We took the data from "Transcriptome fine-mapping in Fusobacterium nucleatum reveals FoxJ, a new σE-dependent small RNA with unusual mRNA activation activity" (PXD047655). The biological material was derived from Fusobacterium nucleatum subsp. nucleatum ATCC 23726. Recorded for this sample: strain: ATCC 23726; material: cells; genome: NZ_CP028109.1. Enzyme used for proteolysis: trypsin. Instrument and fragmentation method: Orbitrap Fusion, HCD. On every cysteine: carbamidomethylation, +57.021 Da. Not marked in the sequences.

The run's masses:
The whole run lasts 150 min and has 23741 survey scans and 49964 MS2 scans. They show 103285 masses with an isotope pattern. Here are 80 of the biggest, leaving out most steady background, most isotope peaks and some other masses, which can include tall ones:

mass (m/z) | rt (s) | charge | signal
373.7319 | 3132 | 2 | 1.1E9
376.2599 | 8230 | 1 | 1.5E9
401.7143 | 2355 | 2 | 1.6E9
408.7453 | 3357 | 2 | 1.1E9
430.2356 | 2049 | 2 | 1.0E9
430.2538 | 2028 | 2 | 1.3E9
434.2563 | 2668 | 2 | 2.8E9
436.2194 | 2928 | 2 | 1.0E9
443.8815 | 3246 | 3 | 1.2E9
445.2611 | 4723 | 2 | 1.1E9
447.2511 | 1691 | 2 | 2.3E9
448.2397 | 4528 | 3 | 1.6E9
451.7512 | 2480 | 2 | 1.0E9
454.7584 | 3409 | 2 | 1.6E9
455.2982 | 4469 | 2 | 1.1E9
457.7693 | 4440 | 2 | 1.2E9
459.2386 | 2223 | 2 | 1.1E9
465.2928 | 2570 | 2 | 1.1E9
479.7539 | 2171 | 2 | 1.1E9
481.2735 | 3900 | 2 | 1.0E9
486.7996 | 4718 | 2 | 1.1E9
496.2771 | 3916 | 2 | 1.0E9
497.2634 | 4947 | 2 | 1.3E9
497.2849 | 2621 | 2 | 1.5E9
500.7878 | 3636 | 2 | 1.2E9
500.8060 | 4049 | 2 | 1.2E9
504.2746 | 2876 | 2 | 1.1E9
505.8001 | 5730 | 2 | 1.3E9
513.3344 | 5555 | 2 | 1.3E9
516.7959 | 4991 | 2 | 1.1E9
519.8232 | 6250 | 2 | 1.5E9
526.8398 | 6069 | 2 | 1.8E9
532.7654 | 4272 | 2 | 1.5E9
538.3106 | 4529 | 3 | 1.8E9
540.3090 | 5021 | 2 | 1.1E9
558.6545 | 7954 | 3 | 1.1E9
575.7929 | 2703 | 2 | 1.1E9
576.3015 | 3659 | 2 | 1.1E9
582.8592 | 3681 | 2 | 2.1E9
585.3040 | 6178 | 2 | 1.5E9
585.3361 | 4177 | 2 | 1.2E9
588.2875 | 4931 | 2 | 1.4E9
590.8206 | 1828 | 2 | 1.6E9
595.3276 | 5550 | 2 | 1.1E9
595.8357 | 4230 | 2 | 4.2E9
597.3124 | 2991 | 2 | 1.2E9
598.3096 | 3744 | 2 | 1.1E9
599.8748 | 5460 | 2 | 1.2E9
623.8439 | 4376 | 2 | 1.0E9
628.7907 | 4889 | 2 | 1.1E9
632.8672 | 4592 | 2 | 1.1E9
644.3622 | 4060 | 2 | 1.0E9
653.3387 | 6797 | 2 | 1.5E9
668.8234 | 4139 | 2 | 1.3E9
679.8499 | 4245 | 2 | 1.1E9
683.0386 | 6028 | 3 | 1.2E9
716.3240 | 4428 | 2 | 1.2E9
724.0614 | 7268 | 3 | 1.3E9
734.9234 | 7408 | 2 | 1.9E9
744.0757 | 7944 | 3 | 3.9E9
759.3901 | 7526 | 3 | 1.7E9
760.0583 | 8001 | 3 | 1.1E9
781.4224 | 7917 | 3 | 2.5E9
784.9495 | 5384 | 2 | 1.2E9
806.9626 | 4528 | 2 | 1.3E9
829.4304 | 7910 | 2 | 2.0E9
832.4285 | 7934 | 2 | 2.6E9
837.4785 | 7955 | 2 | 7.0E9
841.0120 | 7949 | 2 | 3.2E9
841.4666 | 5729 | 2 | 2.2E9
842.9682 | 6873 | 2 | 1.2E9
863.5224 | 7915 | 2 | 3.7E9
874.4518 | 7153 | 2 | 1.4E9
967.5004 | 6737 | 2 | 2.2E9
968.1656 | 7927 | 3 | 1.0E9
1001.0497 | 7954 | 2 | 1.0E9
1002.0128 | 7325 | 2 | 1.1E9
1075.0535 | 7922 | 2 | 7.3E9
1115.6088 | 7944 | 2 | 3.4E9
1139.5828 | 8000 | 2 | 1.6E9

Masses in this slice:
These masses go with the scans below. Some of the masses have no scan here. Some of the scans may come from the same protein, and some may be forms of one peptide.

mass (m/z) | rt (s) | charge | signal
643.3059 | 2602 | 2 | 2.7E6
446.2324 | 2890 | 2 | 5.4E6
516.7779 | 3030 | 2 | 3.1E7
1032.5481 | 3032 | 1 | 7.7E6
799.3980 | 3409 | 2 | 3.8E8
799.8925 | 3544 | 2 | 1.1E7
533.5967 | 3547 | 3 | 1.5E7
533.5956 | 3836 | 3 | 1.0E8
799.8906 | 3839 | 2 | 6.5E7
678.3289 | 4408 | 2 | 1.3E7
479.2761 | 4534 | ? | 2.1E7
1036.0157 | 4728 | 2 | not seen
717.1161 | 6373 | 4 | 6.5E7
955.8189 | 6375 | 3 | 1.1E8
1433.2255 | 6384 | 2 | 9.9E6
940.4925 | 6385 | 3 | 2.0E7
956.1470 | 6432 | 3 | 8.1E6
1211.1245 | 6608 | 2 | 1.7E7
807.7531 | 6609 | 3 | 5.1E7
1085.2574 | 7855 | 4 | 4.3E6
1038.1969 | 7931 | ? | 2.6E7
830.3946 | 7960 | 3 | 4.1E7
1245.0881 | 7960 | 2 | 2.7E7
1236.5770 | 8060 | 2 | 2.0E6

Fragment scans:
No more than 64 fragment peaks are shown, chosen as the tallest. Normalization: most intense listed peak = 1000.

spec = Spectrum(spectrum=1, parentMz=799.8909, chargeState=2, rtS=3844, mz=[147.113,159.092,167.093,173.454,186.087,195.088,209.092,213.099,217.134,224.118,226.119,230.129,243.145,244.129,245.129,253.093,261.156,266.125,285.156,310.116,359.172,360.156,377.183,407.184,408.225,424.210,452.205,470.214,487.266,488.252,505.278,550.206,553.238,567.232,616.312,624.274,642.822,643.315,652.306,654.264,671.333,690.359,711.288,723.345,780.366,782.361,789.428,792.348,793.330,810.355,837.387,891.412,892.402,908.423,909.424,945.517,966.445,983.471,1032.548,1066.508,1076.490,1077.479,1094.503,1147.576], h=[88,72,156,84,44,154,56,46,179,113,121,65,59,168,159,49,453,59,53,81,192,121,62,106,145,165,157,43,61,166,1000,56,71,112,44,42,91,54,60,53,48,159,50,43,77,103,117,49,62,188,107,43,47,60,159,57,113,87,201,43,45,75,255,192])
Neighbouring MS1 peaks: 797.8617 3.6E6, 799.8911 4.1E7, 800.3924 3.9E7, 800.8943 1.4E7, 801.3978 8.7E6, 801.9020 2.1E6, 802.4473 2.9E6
Top hit: WAGHN(deam)SGVVGQPFNK
ID confidence: 99%
Assignments:
- 505.278: y4
- 261.156: y2
- 1094.503: b11
- 1032.548: y10
- 1147.576: y11
- 359.172: internal-PFN
- 810.355: b8
- 217.134: internal-PF-CO
- 244.129: y2-NH3
- 488.252: y4-NH3
- 424.210: a4
- 909.424: b9
- 690.359: y6
- 245.129: internal-PF
- 452.205: b4
- 167.093: internal-GH-CO
- 195.088: internal-GH
- 408.225: y3
- 226.119: internal-QP
- 789.428: y7
- 966.445: b10
- 567.232: b5
- 782.361: a8
- 642.822: y12^2
- 147.113: y1
- 310.116: internal-GHN(deam)
- 1077.479: b11-NH3
- 159.092: W immonium
- 230.129: a2
- 793.330: b8-NH3
- 487.266: y4-H2O
- 243.145: y2-H2O
- 266.125: internal-AGH
- 945.517: y9
- 550.206: b5-NH3
- 654.264: b6
- 285.156: internal-VGQ
- 711.288: b7
- 792.348: b8-H2O
- 253.093: internal-HN(deam)
- 671.333: y13^2
- 892.402: b9-NH3
- 1076.490: b11-H2O
- 186.087: internal-GQ
- 616.312: y5-NH3
- 1066.508: a11
- 891.412: b9-H2O

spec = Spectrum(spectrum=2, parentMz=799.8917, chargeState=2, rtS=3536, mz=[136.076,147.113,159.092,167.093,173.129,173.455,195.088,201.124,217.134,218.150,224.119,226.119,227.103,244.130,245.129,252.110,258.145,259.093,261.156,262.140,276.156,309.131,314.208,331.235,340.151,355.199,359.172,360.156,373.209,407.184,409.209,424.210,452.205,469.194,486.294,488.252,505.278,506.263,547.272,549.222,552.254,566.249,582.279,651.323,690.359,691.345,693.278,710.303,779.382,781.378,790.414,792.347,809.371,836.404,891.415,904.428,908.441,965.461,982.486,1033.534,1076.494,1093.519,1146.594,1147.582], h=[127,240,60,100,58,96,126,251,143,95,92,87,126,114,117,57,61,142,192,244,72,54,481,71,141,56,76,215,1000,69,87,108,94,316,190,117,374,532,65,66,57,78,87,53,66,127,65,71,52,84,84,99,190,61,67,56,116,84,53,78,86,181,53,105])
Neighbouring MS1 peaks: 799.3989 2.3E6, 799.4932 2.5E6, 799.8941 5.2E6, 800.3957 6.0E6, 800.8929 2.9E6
The same precursor as scan 1, but 5 min earlier. A modification may sit on another residue here, which would move the fragments between the two sites. Recurring here: scan 1's b4, y1 and y11.
Top hit: WAGHNSGVVGQPFN(deam)K
ID confidence: 95%
Assignments:
- 506.263: y4
- 262.140: y2
- 147.113: y1
- 360.156: internal-PFN(deam)
- 809.371: b8
- 1093.519: b11
- 691.345: y6
- 488.252: y4-H2O
- 908.441: b9
- 244.130: y2-H2O
- 424.210: a4
- 1147.582: y11
- 792.347: b8-NH3
- 452.205: b4
- 409.209: y3
- 1076.494: b11-NH3
- 790.414: y7
- 781.378: a8
- 965.461: b10
- 566.249: b5
- 1033.534: y10
- 710.303: b7
- 891.415: b9-NH3
- 549.222: b5-NH3
- 693.278: b7-NH3
- 159.092: W immonium
- 309.131: internal-GHN

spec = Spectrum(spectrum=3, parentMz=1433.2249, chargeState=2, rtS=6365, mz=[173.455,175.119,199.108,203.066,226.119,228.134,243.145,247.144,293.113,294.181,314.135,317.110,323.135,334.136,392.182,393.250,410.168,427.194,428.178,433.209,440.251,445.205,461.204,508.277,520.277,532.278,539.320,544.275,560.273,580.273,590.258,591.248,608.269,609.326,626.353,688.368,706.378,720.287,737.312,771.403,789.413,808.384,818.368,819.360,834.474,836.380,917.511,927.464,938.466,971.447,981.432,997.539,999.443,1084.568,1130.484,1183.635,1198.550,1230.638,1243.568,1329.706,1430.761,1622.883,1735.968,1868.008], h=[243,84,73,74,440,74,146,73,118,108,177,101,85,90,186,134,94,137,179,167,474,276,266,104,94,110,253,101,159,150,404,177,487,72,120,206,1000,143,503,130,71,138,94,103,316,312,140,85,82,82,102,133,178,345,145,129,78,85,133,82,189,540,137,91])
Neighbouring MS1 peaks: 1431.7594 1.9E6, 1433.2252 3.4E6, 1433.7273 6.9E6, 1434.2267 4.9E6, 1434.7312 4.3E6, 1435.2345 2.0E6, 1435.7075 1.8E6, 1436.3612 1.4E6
Top hit: DSNKYEVYMLPTLQVSYKPTDFVK
ID confidence: 99%
Assignments:
- 706.378: y6
- 1622.883: y14
- 737.312: b6
- 608.269: b5
- 440.251: internal-PTLQ
- 590.258: b5-H2O
- 1084.568: y9
- 834.474: y7
- 836.380: b7
- 445.205: b4
- 461.204: internal-PTDF
- 539.320: internal-PTLQV
- 688.368: y6-H2O
- 392.182: internal-YEV
- 428.178: b4-NH3
- 999.443: b8
- 314.135: internal-PTD
- 591.248: b5-NH3
- 560.273: internal-PTDFV
- 580.273: a5
- 243.145: internal-NK
- 1130.484: b9
- 720.287: b6-NH3
- 808.384: a7
- 1735.968: y15
- 427.194: b4-H2O
- 393.250: y3
- 997.539: y8
- 1243.568: b10
- 1183.635: y10
- 626.353: internal-PTLQVS
- 293.113: internal-YE
- 508.277: y4
- 819.360: b7-NH3
- 981.432: b8-H2O
- 317.110: b3
- 520.277: internal-KYEV
- 818.368: b7-H2O
- 971.447: a8
- 203.066: b2
- 228.134: internal-QV
- 247.144: internal-FV
- 199.108: internal-PT
- 609.326: y5

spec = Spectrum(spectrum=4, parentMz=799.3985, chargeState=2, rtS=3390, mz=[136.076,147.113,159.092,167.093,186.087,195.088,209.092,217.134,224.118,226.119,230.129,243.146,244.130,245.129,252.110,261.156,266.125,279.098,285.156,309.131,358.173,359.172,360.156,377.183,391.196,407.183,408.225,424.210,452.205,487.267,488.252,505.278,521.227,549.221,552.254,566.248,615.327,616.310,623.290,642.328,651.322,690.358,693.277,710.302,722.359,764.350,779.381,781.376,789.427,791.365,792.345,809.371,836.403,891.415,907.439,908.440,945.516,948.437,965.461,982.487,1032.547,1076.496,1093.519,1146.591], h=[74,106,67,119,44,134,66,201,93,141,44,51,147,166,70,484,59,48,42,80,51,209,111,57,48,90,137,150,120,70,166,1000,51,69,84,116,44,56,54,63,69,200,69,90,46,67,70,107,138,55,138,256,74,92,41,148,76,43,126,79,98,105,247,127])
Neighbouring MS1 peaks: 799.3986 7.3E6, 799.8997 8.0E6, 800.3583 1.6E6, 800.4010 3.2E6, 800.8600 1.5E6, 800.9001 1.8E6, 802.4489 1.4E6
Relative to scan 1, the neutral mass is about 0.98 Da lighter. Recurring here: that scan's y1, y2, y3, y4, y6, y7, y9 and y10. Shifted by that mass: that scan's b5 to 566.248, b7 to 710.302, b8 to 809.371, b9 to 908.440, b10 to 965.461.
Top hit: WAGHNSGVVGQPFNK
ID confidence: 99%
Assignments:
- 505.278: y4
- 261.156: y2
- 809.371: b8
- 1093.519: b11
- 359.172: internal-PFN
- 217.134: internal-PF-CO
- 690.358: y6
- 488.252: y4-NH3
- 245.129: internal-PF
- 424.210: a4
- 908.440: b9
- 244.130: y2-NH3
- 226.119: internal-QP
- 792.345: b8-NH3
- 789.427: y7
- 408.225: y3
- 195.088: internal-GH
- 1146.591: y11
- 965.461: b10
- 452.205: b4
- 167.093: internal-GH-CO
- 566.248: b5
- 781.376: a8
- 147.113: y1
- 1076.496: b11-NH3
- 1032.547: y10
- 891.415: b9-NH3
- 710.302: b7
- 309.131: internal-GHN
- 945.516: y9
- 487.267: y4-H2O
- 252.110: internal-HN
- 549.221: b5-NH3
- 693.277: b7-NH3
- 159.092: W immonium
- 642.328: y12^2
- 266.125: internal-AGH
- 616.310: y5-NH3
- 791.365: b8-H2O
- 358.173: internal-NSGV
- 243.146: y2-H2O
- 391.196: y3-NH3
- 230.129: a2
- 186.087: internal-GQ
- 948.437: b10-NH3
- 285.156: internal-VGQ

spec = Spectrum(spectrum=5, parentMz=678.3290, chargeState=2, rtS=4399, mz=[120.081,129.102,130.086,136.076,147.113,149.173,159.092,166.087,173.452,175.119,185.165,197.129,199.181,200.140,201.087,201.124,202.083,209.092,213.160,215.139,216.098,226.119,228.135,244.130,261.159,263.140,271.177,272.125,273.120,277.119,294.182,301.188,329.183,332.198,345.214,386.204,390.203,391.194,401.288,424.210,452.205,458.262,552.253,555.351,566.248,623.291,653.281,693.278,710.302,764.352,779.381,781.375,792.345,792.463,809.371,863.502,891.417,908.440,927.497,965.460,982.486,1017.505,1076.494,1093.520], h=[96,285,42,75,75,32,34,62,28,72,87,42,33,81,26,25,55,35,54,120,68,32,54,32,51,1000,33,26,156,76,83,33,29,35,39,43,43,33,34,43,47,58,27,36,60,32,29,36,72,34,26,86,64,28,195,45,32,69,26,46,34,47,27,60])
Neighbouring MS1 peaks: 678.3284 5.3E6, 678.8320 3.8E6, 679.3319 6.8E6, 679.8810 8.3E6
Compared with scan 4, this peptide measures about 242.14 Da lighter. The peaks in common include scan 4's b4, b5, b7, b8, b9, b10 and b11. Shifted by that mass: that scan's y3 to 166.087 (y1 here), y4 to 263.140 (y2 here).
Top hit: WAGHNSGVVGQPF
ID confidence: 99%
Assignments:
- 263.140: y2
- 809.371: b8
- 120.081: F immonium
- 781.375: a8
- 710.302: b7
- 908.440: b9
- 792.345: b8-NH3
- 166.087: y1
- 566.248: b5
- 1093.520: b11
- 202.083: internal-NS
- 452.205: b4
- 965.460: b10
- 424.210: a4
- 693.278: b7-NH3
- 159.092: W immonium
- 391.194: y3
- 226.119: internal-QP
- 244.130: internal-SGV
- 891.417: b9-NH3
- 653.281: b6
- 1076.494: b11-NH3

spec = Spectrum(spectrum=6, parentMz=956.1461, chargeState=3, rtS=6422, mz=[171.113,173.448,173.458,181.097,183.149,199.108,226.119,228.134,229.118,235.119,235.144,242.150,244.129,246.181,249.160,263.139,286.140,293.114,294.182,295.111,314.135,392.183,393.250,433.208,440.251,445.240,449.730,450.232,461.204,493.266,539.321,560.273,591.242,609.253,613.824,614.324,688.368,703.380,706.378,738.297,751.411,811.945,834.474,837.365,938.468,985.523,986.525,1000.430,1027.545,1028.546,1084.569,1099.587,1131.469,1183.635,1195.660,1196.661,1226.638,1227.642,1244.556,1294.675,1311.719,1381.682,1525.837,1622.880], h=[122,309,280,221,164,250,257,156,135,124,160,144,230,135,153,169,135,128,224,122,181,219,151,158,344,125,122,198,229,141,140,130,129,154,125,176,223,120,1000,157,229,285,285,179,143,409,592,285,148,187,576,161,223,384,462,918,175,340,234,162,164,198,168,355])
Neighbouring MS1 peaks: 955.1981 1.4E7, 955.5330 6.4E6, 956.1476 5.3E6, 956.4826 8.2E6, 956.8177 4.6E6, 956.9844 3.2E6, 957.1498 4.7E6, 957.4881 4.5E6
Against scan 3, the neutral mass is about 0.98 Da heavier. Shared peaks include that scan's y3, y6, y7, y9, y10 and y14. Moved by the same mass: that scan's b5 to 609.253, b6 to 738.297, b7 to 837.365, b8 to 1000.430, b9 to 1131.469.
Top hit: DSN(deam)KYEVYMLPTLQVSYKPTDFVK
ID confidence: 95%
Assignments:
- 706.378: y6
- 1084.569: y9
- 1183.635: y10
- 1622.880: y14
- 440.251: internal-PTLQ
- 811.945: y14^2
- 834.474: y7
- 1000.430: b8
- 1244.556: b10
- 461.204: internal-PTDF
- 1131.469: b9
- 688.368: y6-H2O
- 392.183: internal-YEV
- 314.135: internal-PTD
- 837.365: b7
- 1525.837: y13
- 1294.675: y11-NH3
- 738.297: b6
- 609.253: b5
- 393.250: y3
- 539.321: internal-PTLQV
- 246.181: y2
- 560.273: internal-PTDFV
- 591.242: b5-H2O

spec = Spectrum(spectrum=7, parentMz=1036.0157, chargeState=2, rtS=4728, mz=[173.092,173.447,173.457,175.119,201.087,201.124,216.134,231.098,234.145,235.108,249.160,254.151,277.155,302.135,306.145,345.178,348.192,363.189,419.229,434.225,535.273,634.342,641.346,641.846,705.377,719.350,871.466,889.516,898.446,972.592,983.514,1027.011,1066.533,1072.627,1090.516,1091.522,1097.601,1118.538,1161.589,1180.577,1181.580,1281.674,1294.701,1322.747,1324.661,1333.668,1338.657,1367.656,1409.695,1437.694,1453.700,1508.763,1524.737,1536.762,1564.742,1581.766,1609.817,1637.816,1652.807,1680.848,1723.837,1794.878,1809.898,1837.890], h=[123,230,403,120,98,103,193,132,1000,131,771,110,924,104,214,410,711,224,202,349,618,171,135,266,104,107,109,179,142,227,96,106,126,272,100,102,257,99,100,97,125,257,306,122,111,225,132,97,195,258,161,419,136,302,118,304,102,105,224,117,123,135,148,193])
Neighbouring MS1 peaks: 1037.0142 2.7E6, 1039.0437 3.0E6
Top hit: LYAAAGAEYRNWAVTAESK
ID confidence: 99%
Assignments:
- 234.145: y2
- 277.155: b2
- 249.160: a2
- 348.192: b3
- 535.273: y5
- 1508.763: a14
- 345.178: y3-H2O
- 434.225: y4
- 1581.766: y14
- 1536.762: b14
- 1437.694: b13
- 1652.807: y15
- 363.189: y3
- 306.145: internal-YAA
- 419.229: b4
- 1409.695: a13
- 216.134: y2-H2O
- 1837.890: b17
- 634.342: y6
- 1453.700: y12
- 1809.898: a17
- 1524.737: y13
- 1794.878: y17
- 235.108: internal-YA
- 1066.533: b10
- 1181.580: b11 M+1
- 1723.837: y16
- 173.092: internal-TA
- 1564.742: y14-NH3
- 1324.661: y11
- 719.350: b13^2
- 1027.011: parent-H2O^2
- 1637.816: b15
- 302.135: internal-TAE
- 705.377: y7
- 201.124: internal-VT
- 1609.817: a15
- 201.087: internal-AE
- 1180.577: b11

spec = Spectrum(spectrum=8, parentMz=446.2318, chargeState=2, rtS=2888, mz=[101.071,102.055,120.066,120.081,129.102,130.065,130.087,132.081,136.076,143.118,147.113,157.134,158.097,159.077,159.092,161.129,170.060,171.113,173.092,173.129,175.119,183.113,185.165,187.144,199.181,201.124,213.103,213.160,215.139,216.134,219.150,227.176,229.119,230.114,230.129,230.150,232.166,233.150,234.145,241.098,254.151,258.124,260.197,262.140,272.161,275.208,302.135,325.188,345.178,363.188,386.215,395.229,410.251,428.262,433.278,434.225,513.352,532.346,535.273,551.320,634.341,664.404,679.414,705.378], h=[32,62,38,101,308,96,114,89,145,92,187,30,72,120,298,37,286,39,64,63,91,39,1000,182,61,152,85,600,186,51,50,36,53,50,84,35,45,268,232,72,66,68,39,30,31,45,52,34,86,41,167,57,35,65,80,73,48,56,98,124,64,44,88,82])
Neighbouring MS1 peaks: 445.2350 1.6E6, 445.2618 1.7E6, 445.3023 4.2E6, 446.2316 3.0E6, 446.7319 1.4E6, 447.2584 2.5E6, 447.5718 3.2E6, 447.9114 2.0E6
Relative to scan 7, this peptide measures about 1179.57 Da lighter. Shared peaks include that scan's y2, y3, y4, y5, y6 and y7. Shifted by that mass: scan 7's b13 to 258.124 (b2 here).
Top hit: WAVTAESK
ID confidence: 99%
Assignments:
- 129.102: y1-H2O
- 159.092: W immonium
- 234.145: y2
- 147.113: y1
- 130.087: y1-NH3
- 535.273: y5
- 345.178: y3-H2O
- 230.129: a2
- 705.378: y7
- 434.225: y4
- 258.124: b2
- 254.151: internal-AVT-H2O
- 634.341: y6
- 102.055: E immonium
- 302.135: internal-TAE
- 216.134: y2-H2O
- 363.188: y3
- 272.161: internal-AVT

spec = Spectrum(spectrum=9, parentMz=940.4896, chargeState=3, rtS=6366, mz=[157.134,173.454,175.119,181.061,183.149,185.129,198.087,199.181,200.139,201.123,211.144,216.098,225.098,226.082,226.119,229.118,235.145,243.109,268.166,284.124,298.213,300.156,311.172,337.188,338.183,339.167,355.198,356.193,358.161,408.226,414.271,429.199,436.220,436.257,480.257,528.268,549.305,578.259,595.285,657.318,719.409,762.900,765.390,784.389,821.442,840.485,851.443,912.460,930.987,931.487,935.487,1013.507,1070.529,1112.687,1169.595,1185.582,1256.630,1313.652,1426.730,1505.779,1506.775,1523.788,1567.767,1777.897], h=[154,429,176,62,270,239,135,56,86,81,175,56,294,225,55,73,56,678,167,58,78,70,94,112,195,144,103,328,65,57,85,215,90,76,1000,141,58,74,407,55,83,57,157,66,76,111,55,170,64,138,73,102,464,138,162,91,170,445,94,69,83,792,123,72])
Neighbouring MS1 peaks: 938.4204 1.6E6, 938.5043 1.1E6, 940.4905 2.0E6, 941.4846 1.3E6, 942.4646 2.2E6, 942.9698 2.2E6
Top hit: none found
Part of the spectrum fits: QNLPLGSVGTFGIDGTFR (2+, m/z 939.99): y1 175.119, b2 243.109, b3 356.193, y4 480.257, y5 595.285, y7 765.390, y8 912.460, y9 1013.507, y10 1070.529, y11 1169.595, y12 1256.630, y13 1313.652, y14 1426.730, y15 1523.788

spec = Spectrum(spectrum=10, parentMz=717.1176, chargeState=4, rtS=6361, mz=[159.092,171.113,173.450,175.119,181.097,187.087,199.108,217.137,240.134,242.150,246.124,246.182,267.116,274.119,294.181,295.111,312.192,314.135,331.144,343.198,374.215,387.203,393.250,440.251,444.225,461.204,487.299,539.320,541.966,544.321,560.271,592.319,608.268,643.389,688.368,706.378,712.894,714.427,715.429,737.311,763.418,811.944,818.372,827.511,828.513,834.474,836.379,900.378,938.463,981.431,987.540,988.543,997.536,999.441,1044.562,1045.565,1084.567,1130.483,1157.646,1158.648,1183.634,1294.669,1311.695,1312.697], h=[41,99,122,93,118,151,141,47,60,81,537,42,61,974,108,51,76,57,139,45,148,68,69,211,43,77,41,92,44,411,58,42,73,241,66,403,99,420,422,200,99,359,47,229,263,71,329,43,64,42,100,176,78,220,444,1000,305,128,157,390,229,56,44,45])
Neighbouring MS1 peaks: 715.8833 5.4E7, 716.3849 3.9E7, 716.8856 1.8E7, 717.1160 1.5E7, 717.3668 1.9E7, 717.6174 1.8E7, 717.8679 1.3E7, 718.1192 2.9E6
The same neutral mass as scan 3, at another charge and at about the same time. The peaks in common include scan 3's b8, b9, y3, y6, y7, y8, y9 and y10.
Top hit: DSNKYEVYMLPTLQVSYKPTDFVK
ID confidence: 99%
Assignments:
- 706.378: y6
- 811.944: y14^2
- 836.379: b7
- 1084.567: y9
- 1183.634: y10
- 999.441: b8
- 440.251: internal-PTLQ
- 737.311: b6
- 1130.483: b9
- 294.181: internal-LPT-H2O
- 763.418: y13^2
- 712.894: y12^2
- 539.320: internal-PTLQV
- 997.536: y8
- 461.204: internal-PTDF
- 312.192: internal-LPT
- 608.268: b5
- 834.474: y7
- 393.250: y3
- 688.368: y6-H2O
- 560.271: internal-PTDFV
- 314.135: internal-PTD
- 1294.669: y11-NH3
- 818.372: b7-H2O
- 1312.697: y11 M+1
- 343.198: internal-TLQ
- 1311.695: y11
- 981.431: b8-H2O
- 246.182: y2
- 592.319: y10^2
Further peaks fit a co-eluting peptide: SWIGCIAVGIAQR (2+, m/z 715.88): y1 175.119, b2 274.119, y3 374.215, b3 387.203, b4 444.225, y4 487.299, y5 544.321, y6 643.389, y7 714.427, y8 827.511, y9 987.540, y10 1044.562, y11 1157.646

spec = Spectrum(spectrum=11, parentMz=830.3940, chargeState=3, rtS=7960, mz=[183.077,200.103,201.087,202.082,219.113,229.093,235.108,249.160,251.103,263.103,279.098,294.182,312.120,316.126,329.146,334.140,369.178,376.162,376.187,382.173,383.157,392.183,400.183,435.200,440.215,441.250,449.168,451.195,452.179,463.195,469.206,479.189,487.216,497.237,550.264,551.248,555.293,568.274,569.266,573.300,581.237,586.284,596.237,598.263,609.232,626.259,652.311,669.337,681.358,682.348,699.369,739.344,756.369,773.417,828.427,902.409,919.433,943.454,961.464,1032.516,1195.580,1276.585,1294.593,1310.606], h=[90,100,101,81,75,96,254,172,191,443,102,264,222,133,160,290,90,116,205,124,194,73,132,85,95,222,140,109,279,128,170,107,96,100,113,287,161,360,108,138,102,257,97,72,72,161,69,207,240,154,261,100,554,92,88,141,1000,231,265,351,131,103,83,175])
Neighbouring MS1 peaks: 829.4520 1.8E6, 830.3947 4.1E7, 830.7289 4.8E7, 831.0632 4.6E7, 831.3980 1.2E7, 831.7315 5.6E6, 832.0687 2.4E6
Top hit: QAEASVLFDFADYIYSNNFFK
ID confidence: 99%
Assignments:
- 919.433: y7
- 756.369: y6
- 263.103: internal-FD
- 568.274: b6-H2O
- 1032.516: y8
- 334.140: internal-DFA
- 961.464: b9
- 294.182: y2
- 699.369: b7
- 586.284: b6
- 235.108: internal-FD-CO
- 681.358: b7-H2O
- 943.454: b9-H2O
- 312.120: b3-NH3
- 441.250: y3
- 669.337: y5
- 376.187: internal-LFD
- 383.157: b4-NH3
- 251.103: internal-YS
- 1310.606: y10
- 469.206: b5-H2O
- 555.293: y4
- 329.146: b3
- 682.348: b7-NH3
- 902.409: y7-NH3
- 449.168: internal-DFAD
- 316.126: internal-SNN
- 400.183: b4
- 1195.580: y9
- 463.195: internal-SNNF
- 382.173: b4-H2O
- 376.162: internal-NNF
- 479.189: internal-YSNN
- 1276.585: b12-H2O
- 279.098: internal-DY
- 201.087: internal-AE
- 739.344: y6-NH3
- 200.103: b2
- 229.093: internal-NN
- 487.216: b5
- 440.215: internal-YIY
- 183.077: b2-NH3
- 828.427: b8-H2O
- 1294.593: b12
- 202.082: internal-SN
- 219.113: internal-FA
- 392.183: internal-DYI
- 652.311: y5-NH3

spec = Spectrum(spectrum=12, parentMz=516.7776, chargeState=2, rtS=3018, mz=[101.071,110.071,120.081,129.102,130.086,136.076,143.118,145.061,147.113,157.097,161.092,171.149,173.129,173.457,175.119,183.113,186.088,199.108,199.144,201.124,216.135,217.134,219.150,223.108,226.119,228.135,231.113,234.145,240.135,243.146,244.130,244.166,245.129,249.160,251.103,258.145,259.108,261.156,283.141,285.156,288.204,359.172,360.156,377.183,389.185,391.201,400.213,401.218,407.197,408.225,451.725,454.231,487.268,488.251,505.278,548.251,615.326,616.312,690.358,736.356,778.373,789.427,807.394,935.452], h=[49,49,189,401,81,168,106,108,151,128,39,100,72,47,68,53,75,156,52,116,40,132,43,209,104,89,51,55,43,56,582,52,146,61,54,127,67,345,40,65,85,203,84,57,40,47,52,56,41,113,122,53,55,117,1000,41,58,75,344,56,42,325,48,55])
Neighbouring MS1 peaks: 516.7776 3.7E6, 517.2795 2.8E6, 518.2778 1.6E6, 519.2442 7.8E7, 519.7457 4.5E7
Relative to scan 4, this peptide measures about 565.24 Da lighter. The peaks in common include that scan's y1, y2, y3, y4, y6 and y7. Moved by the same mass: that scan's b7 to 145.061 (b2 here), b8 to 244.130 (b3 here).
Top hit: SGVVGQPFNK
ID confidence: 99%
Assignments:
- 505.278: y4
- 244.130: b3
- 129.102: y1-H2O
- 261.156: y2
- 690.358: y6
- 789.427: y7
- 359.172: internal-PFN
- 120.081: F immonium
- 147.113: y1
- 245.129: internal-PF
- 217.134: internal-PF-CO
- 157.097: internal-GV
- 488.251: y4-NH3
- 408.225: y3
- 145.061: b2
- 226.119: b3-H2O
- 171.149: internal-VV-CO
- 130.086: y1-NH3
- 616.312: y5-NH3
- 186.088: internal-GQ
- 285.156: internal-VGQ
- 243.146: y2-H2O
- 487.268: y4-H2O
- 199.144: internal-VV
- 101.071: Q immonium
- 391.201: y3-NH3
- 283.141: internal-GQP
- 216.135: a3

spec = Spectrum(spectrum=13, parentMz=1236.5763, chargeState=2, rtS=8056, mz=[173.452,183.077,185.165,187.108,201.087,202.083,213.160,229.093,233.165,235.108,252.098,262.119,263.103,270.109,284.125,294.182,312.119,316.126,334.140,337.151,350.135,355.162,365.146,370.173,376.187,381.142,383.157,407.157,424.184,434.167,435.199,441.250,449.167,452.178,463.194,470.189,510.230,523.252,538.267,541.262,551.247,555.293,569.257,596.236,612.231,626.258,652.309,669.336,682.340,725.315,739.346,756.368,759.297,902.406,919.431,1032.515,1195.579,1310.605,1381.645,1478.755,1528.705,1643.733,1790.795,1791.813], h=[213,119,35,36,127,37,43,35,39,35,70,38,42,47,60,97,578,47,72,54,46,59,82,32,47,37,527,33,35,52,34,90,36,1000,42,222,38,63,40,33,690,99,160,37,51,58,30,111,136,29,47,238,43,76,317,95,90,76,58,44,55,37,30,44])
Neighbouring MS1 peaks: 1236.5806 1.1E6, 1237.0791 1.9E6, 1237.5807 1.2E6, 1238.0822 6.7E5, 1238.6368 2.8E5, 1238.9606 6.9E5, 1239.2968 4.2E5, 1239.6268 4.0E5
Compared with scan 11, the neutral mass is about 17.02 Da lighter. The peaks in common include scan 11's y3, y4, y5, y6, y7, y8, y9 and y10. Moved by the same mass: scan 11's b2 to 183.077, b3 to 312.119, b4 to 383.157, b5 to 470.189, b6 to 569.257.
Top hit: (pyro)-QAEASVLFDFADYIYSNNFFK
ID confidence: 99%
Assignments:
- 452.178: b5-H2O
- 551.247: b6-H2O
- 312.119: b3
- 383.157: b4
- 919.431: y7
- 756.368: y6
- 470.189: b5
- 569.257: b6
- 682.340: b7
- 201.087: internal-AE
- 183.077: b2
- 669.336: y5
- 555.293: y4
- 294.182: y2
- 1032.515: y8
- 1195.579: y9
- 441.250: y3
- 365.146: b4-H2O
- 1310.605: y10
- 902.406: y7-NH3
- 334.140: internal-DFA
- 523.252: internal-LFDF
- 284.125: a3
- 355.162: a4
- 1381.645: y11
- 1528.705: y12
- 739.346: y6-NH3
- 376.187: internal-LFD
- 316.126: internal-SNN
- 350.135: internal-ADY
- 1791.813: y14 M+1
- 213.160: internal-VL
- 263.103: internal-FD
- 463.194: internal-SNNF
- 538.267: y4-NH3
- 262.119: internal-NF
- 202.083: internal-SN
- 1643.733: y13
- 449.167: internal-DFAD
- 187.108: internal-SV
- 235.108: internal-FD-CO
- 185.165: internal-VL-CO
- 229.093: internal-NN
- 541.262: a6
- 652.309: y5-NH3
- 1790.795: y14

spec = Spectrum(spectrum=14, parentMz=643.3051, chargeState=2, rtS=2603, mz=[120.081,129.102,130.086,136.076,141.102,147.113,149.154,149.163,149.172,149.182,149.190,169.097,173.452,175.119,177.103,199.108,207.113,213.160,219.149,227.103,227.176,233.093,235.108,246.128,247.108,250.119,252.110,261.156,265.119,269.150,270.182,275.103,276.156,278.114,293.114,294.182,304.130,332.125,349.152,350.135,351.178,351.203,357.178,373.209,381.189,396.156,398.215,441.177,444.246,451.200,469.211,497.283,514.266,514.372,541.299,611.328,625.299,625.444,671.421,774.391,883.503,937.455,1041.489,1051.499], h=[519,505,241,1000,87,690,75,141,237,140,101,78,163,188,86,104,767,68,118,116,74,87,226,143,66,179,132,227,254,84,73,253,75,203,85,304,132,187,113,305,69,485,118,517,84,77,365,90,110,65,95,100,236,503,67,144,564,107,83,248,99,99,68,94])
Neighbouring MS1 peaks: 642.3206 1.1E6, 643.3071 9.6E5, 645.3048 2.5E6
Top hit: AYNYYNVHNK
ID confidence: 99%
Assignments:
- 136.076: Y immonium
- 207.113: a2
- 147.113: y1
- 129.102: y1-H2O
- 398.215: y3
- 774.391: y6
- 130.086: y1-NH3
- 261.156: y2
- 235.108: b2
- 332.125: b3-NH3
- 611.328: y5
- 349.152: b3
- 497.283: y4
- 937.455: y7
- 1051.499: y8
- 441.177: internal-YNY
- 381.189: y3-NH3
- 351.178: internal-NVH

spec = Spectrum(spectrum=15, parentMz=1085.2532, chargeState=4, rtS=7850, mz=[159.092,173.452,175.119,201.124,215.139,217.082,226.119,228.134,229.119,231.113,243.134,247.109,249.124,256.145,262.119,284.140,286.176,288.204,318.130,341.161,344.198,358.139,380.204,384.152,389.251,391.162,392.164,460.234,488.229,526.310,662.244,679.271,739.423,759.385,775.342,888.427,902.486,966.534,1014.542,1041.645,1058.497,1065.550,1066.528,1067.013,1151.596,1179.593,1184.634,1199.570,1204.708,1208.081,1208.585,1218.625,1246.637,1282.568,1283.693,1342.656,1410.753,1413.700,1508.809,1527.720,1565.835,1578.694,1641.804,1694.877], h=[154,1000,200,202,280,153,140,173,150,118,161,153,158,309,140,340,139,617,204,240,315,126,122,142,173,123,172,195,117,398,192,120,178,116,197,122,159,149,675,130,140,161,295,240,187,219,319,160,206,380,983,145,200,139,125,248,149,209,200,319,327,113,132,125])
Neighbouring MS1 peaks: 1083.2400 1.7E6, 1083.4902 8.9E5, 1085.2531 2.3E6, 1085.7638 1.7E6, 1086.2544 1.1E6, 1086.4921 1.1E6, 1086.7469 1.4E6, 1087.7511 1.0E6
Top hit: GTQDNYFINFESEYTLPWGFSAELNAYNYYNVHNKK with an M+1 precursor
ID confidence: 70%
Alternative assignments: GTQDNYFIN(deam)FESEYTLPWGFSAELNAYNYYNVHNKK 10%; GTQDNYFINFESEYTLPWGFSAELN(deam)AYNYYNVHNKK 10%
Assignments, taking the likeliest candidate:
- 1208.585: y20^2 M+1
- 526.310: y4
- 1208.081: y20^2
- 1342.656: y10
- 341.161: internal-PWG
- 1179.593: y9
- 1413.700: y11
- 662.244: b6-NH3
- 739.423: y6
- 389.251: y3
- 1065.550: y8
- 1199.570: y20-NH3^2
- 902.486: y7
- 159.092: W immonium
- 384.152: b4-H2O
- 358.139: internal-QDN
- 391.162: internal-NFE
- 380.204: internal-HNK
- 679.271: b6
- 488.229: internal-PWGF

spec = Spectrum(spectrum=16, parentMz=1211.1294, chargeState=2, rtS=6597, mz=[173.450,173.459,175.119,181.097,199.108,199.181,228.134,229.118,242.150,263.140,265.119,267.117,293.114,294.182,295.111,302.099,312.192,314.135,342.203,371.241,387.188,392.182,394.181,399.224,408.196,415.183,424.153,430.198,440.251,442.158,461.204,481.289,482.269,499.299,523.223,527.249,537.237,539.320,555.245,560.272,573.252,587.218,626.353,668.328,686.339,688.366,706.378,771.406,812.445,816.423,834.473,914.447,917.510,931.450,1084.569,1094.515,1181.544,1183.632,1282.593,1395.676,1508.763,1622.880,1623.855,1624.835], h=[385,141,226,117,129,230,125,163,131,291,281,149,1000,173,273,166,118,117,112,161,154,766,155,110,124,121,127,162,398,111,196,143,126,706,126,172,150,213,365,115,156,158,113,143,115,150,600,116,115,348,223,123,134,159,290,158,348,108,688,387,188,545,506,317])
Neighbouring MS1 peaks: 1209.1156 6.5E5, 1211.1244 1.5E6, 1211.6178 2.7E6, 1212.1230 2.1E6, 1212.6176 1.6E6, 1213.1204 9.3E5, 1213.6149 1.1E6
Compared with scan 3, the neutral mass is about 444.19 Da lighter. Shared peaks include scan 3's y6, y7, y9, y10 and y14. Shifted by that mass: that scan's b6 to 293.114 (b2 here), b7 to 392.182 (b3 here), b8 to 555.245 (b4 here).
Top hit: YEVYMLPTLQVSYKPTDFVK
ID confidence: 90%
Assignments:
- 293.114: b2
- 392.182: b3
- 706.378: y6
- 1622.880: y14
- 440.251: internal-PTLQ
- 555.245: b4
- 1084.569: y9
- 265.119: a2
- 834.473: y7
- 539.320: internal-PTLQV
- 461.204: internal-PTDF
- 294.182: internal-LPT-H2O
- 527.249: a4
- 394.181: internal-VYM
- 688.366: y6-H2O
- 537.237: b4-H2O
- 523.223: internal-EVYM
- 408.196: internal-YML
- 312.192: internal-LPT
- 314.135: internal-PTD
- 560.272: internal-PTDFV
- 626.353: internal-PTLQVS
- 1183.632: y10
Further peaks fit a co-eluting peptide: LIDGETGIDLITSYDTTDQPVR (2+, m/z 1211.60): y1 175.119, b3 342.203, y3 371.241, b4 399.224, y4 499.299, b7 686.339, y7 816.423, b9 914.447, y8 931.450, y9 1094.515, y10 1181.544, y11 1282.593, y12 1395.676, y13 1508.763

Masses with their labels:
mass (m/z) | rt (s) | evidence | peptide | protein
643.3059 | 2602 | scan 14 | AYNYYNVHNK | Major outer membrane protein (D5RCR8)
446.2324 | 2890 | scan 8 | WAVTAESK | Major outer membrane protein (D5RCR8)
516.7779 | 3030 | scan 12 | SGVVGQPFNK | Major outer membrane protein (D5RCR8)
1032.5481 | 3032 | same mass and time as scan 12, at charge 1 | SGVVGQPFNK | Major outer membrane protein (D5RCR8)
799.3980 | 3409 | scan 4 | WAGHNSGVVGQPFNK | Major outer membrane protein (D5RCR8)
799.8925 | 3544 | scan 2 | WAGHNSGVVGQPFN(deam)K | Major outer membrane protein (D5RCR8)
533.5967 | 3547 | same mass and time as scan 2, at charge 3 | WAGHNSGVVGQPFN(deam)K | Major outer membrane protein (D5RCR8)
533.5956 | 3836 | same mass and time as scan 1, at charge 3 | WAGHN(deam)SGVVGQPFNK | Major outer membrane protein (D5RCR8)
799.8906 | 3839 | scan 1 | WAGHN(deam)SGVVGQPFNK | Major outer membrane protein (D5RCR8)
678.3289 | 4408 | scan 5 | WAGHNSGVVGQPF | Major outer membrane protein (D5RCR8)
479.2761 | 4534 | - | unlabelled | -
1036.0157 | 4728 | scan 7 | LYAAAGAEYRNWAVTAESK | Major outer membrane protein (D5RCR8)
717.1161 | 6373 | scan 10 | DSNKYEVYMLPTLQVSYKPTDFVK | Major outer membrane protein (D5RCR8)
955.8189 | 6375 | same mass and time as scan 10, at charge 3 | DSNKYEVYMLPTLQVSYKPTDFVK | Major outer membrane protein (D5RCR8)
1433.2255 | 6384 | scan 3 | DSNKYEVYMLPTLQVSYKPTDFVK | Major outer membrane protein (D5RCR8)
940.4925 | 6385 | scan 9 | unlabelled | -
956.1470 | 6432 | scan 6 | DSN(deam)KYEVYMLPTLQVSYKPTDFVK | Major outer membrane protein (D5RCR8)
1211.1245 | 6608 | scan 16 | YEVYMLPTLQVSYKPTDFVK | Major outer membrane protein (D5RCR8)
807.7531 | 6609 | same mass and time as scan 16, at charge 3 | YEVYMLPTLQVSYKPTDFVK | Major outer membrane protein (D5RCR8)
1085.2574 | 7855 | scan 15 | GTQDNYFINFESEYTLPWGFSAELNAYNYYNVHNKK with an M+1 precursor (uncertain) | Major outer membrane protein (D5RCR8)
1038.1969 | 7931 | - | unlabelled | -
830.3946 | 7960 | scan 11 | QAEASVLFDFADYIYSNNFFK | Major outer membrane protein (D5RCR8)
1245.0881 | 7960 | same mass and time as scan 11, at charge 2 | QAEASVLFDFADYIYSNNFFK | Major outer membrane protein (D5RCR8)
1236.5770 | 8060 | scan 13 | (pyro)-QAEASVLFDFADYIYSNNFFK | Major outer membrane protein (D5RCR8)

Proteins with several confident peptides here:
- Scans 1, 2, 3, 4, 5, 6, 7, 8, 10, 11, 12, 13, 14, 15 and 16: 10 peptides of Major outer membrane protein (HMPREF0397_1003, D5RCR8). These scans cover residues 166-186, 200-250 and 308-350 of its 368 residues.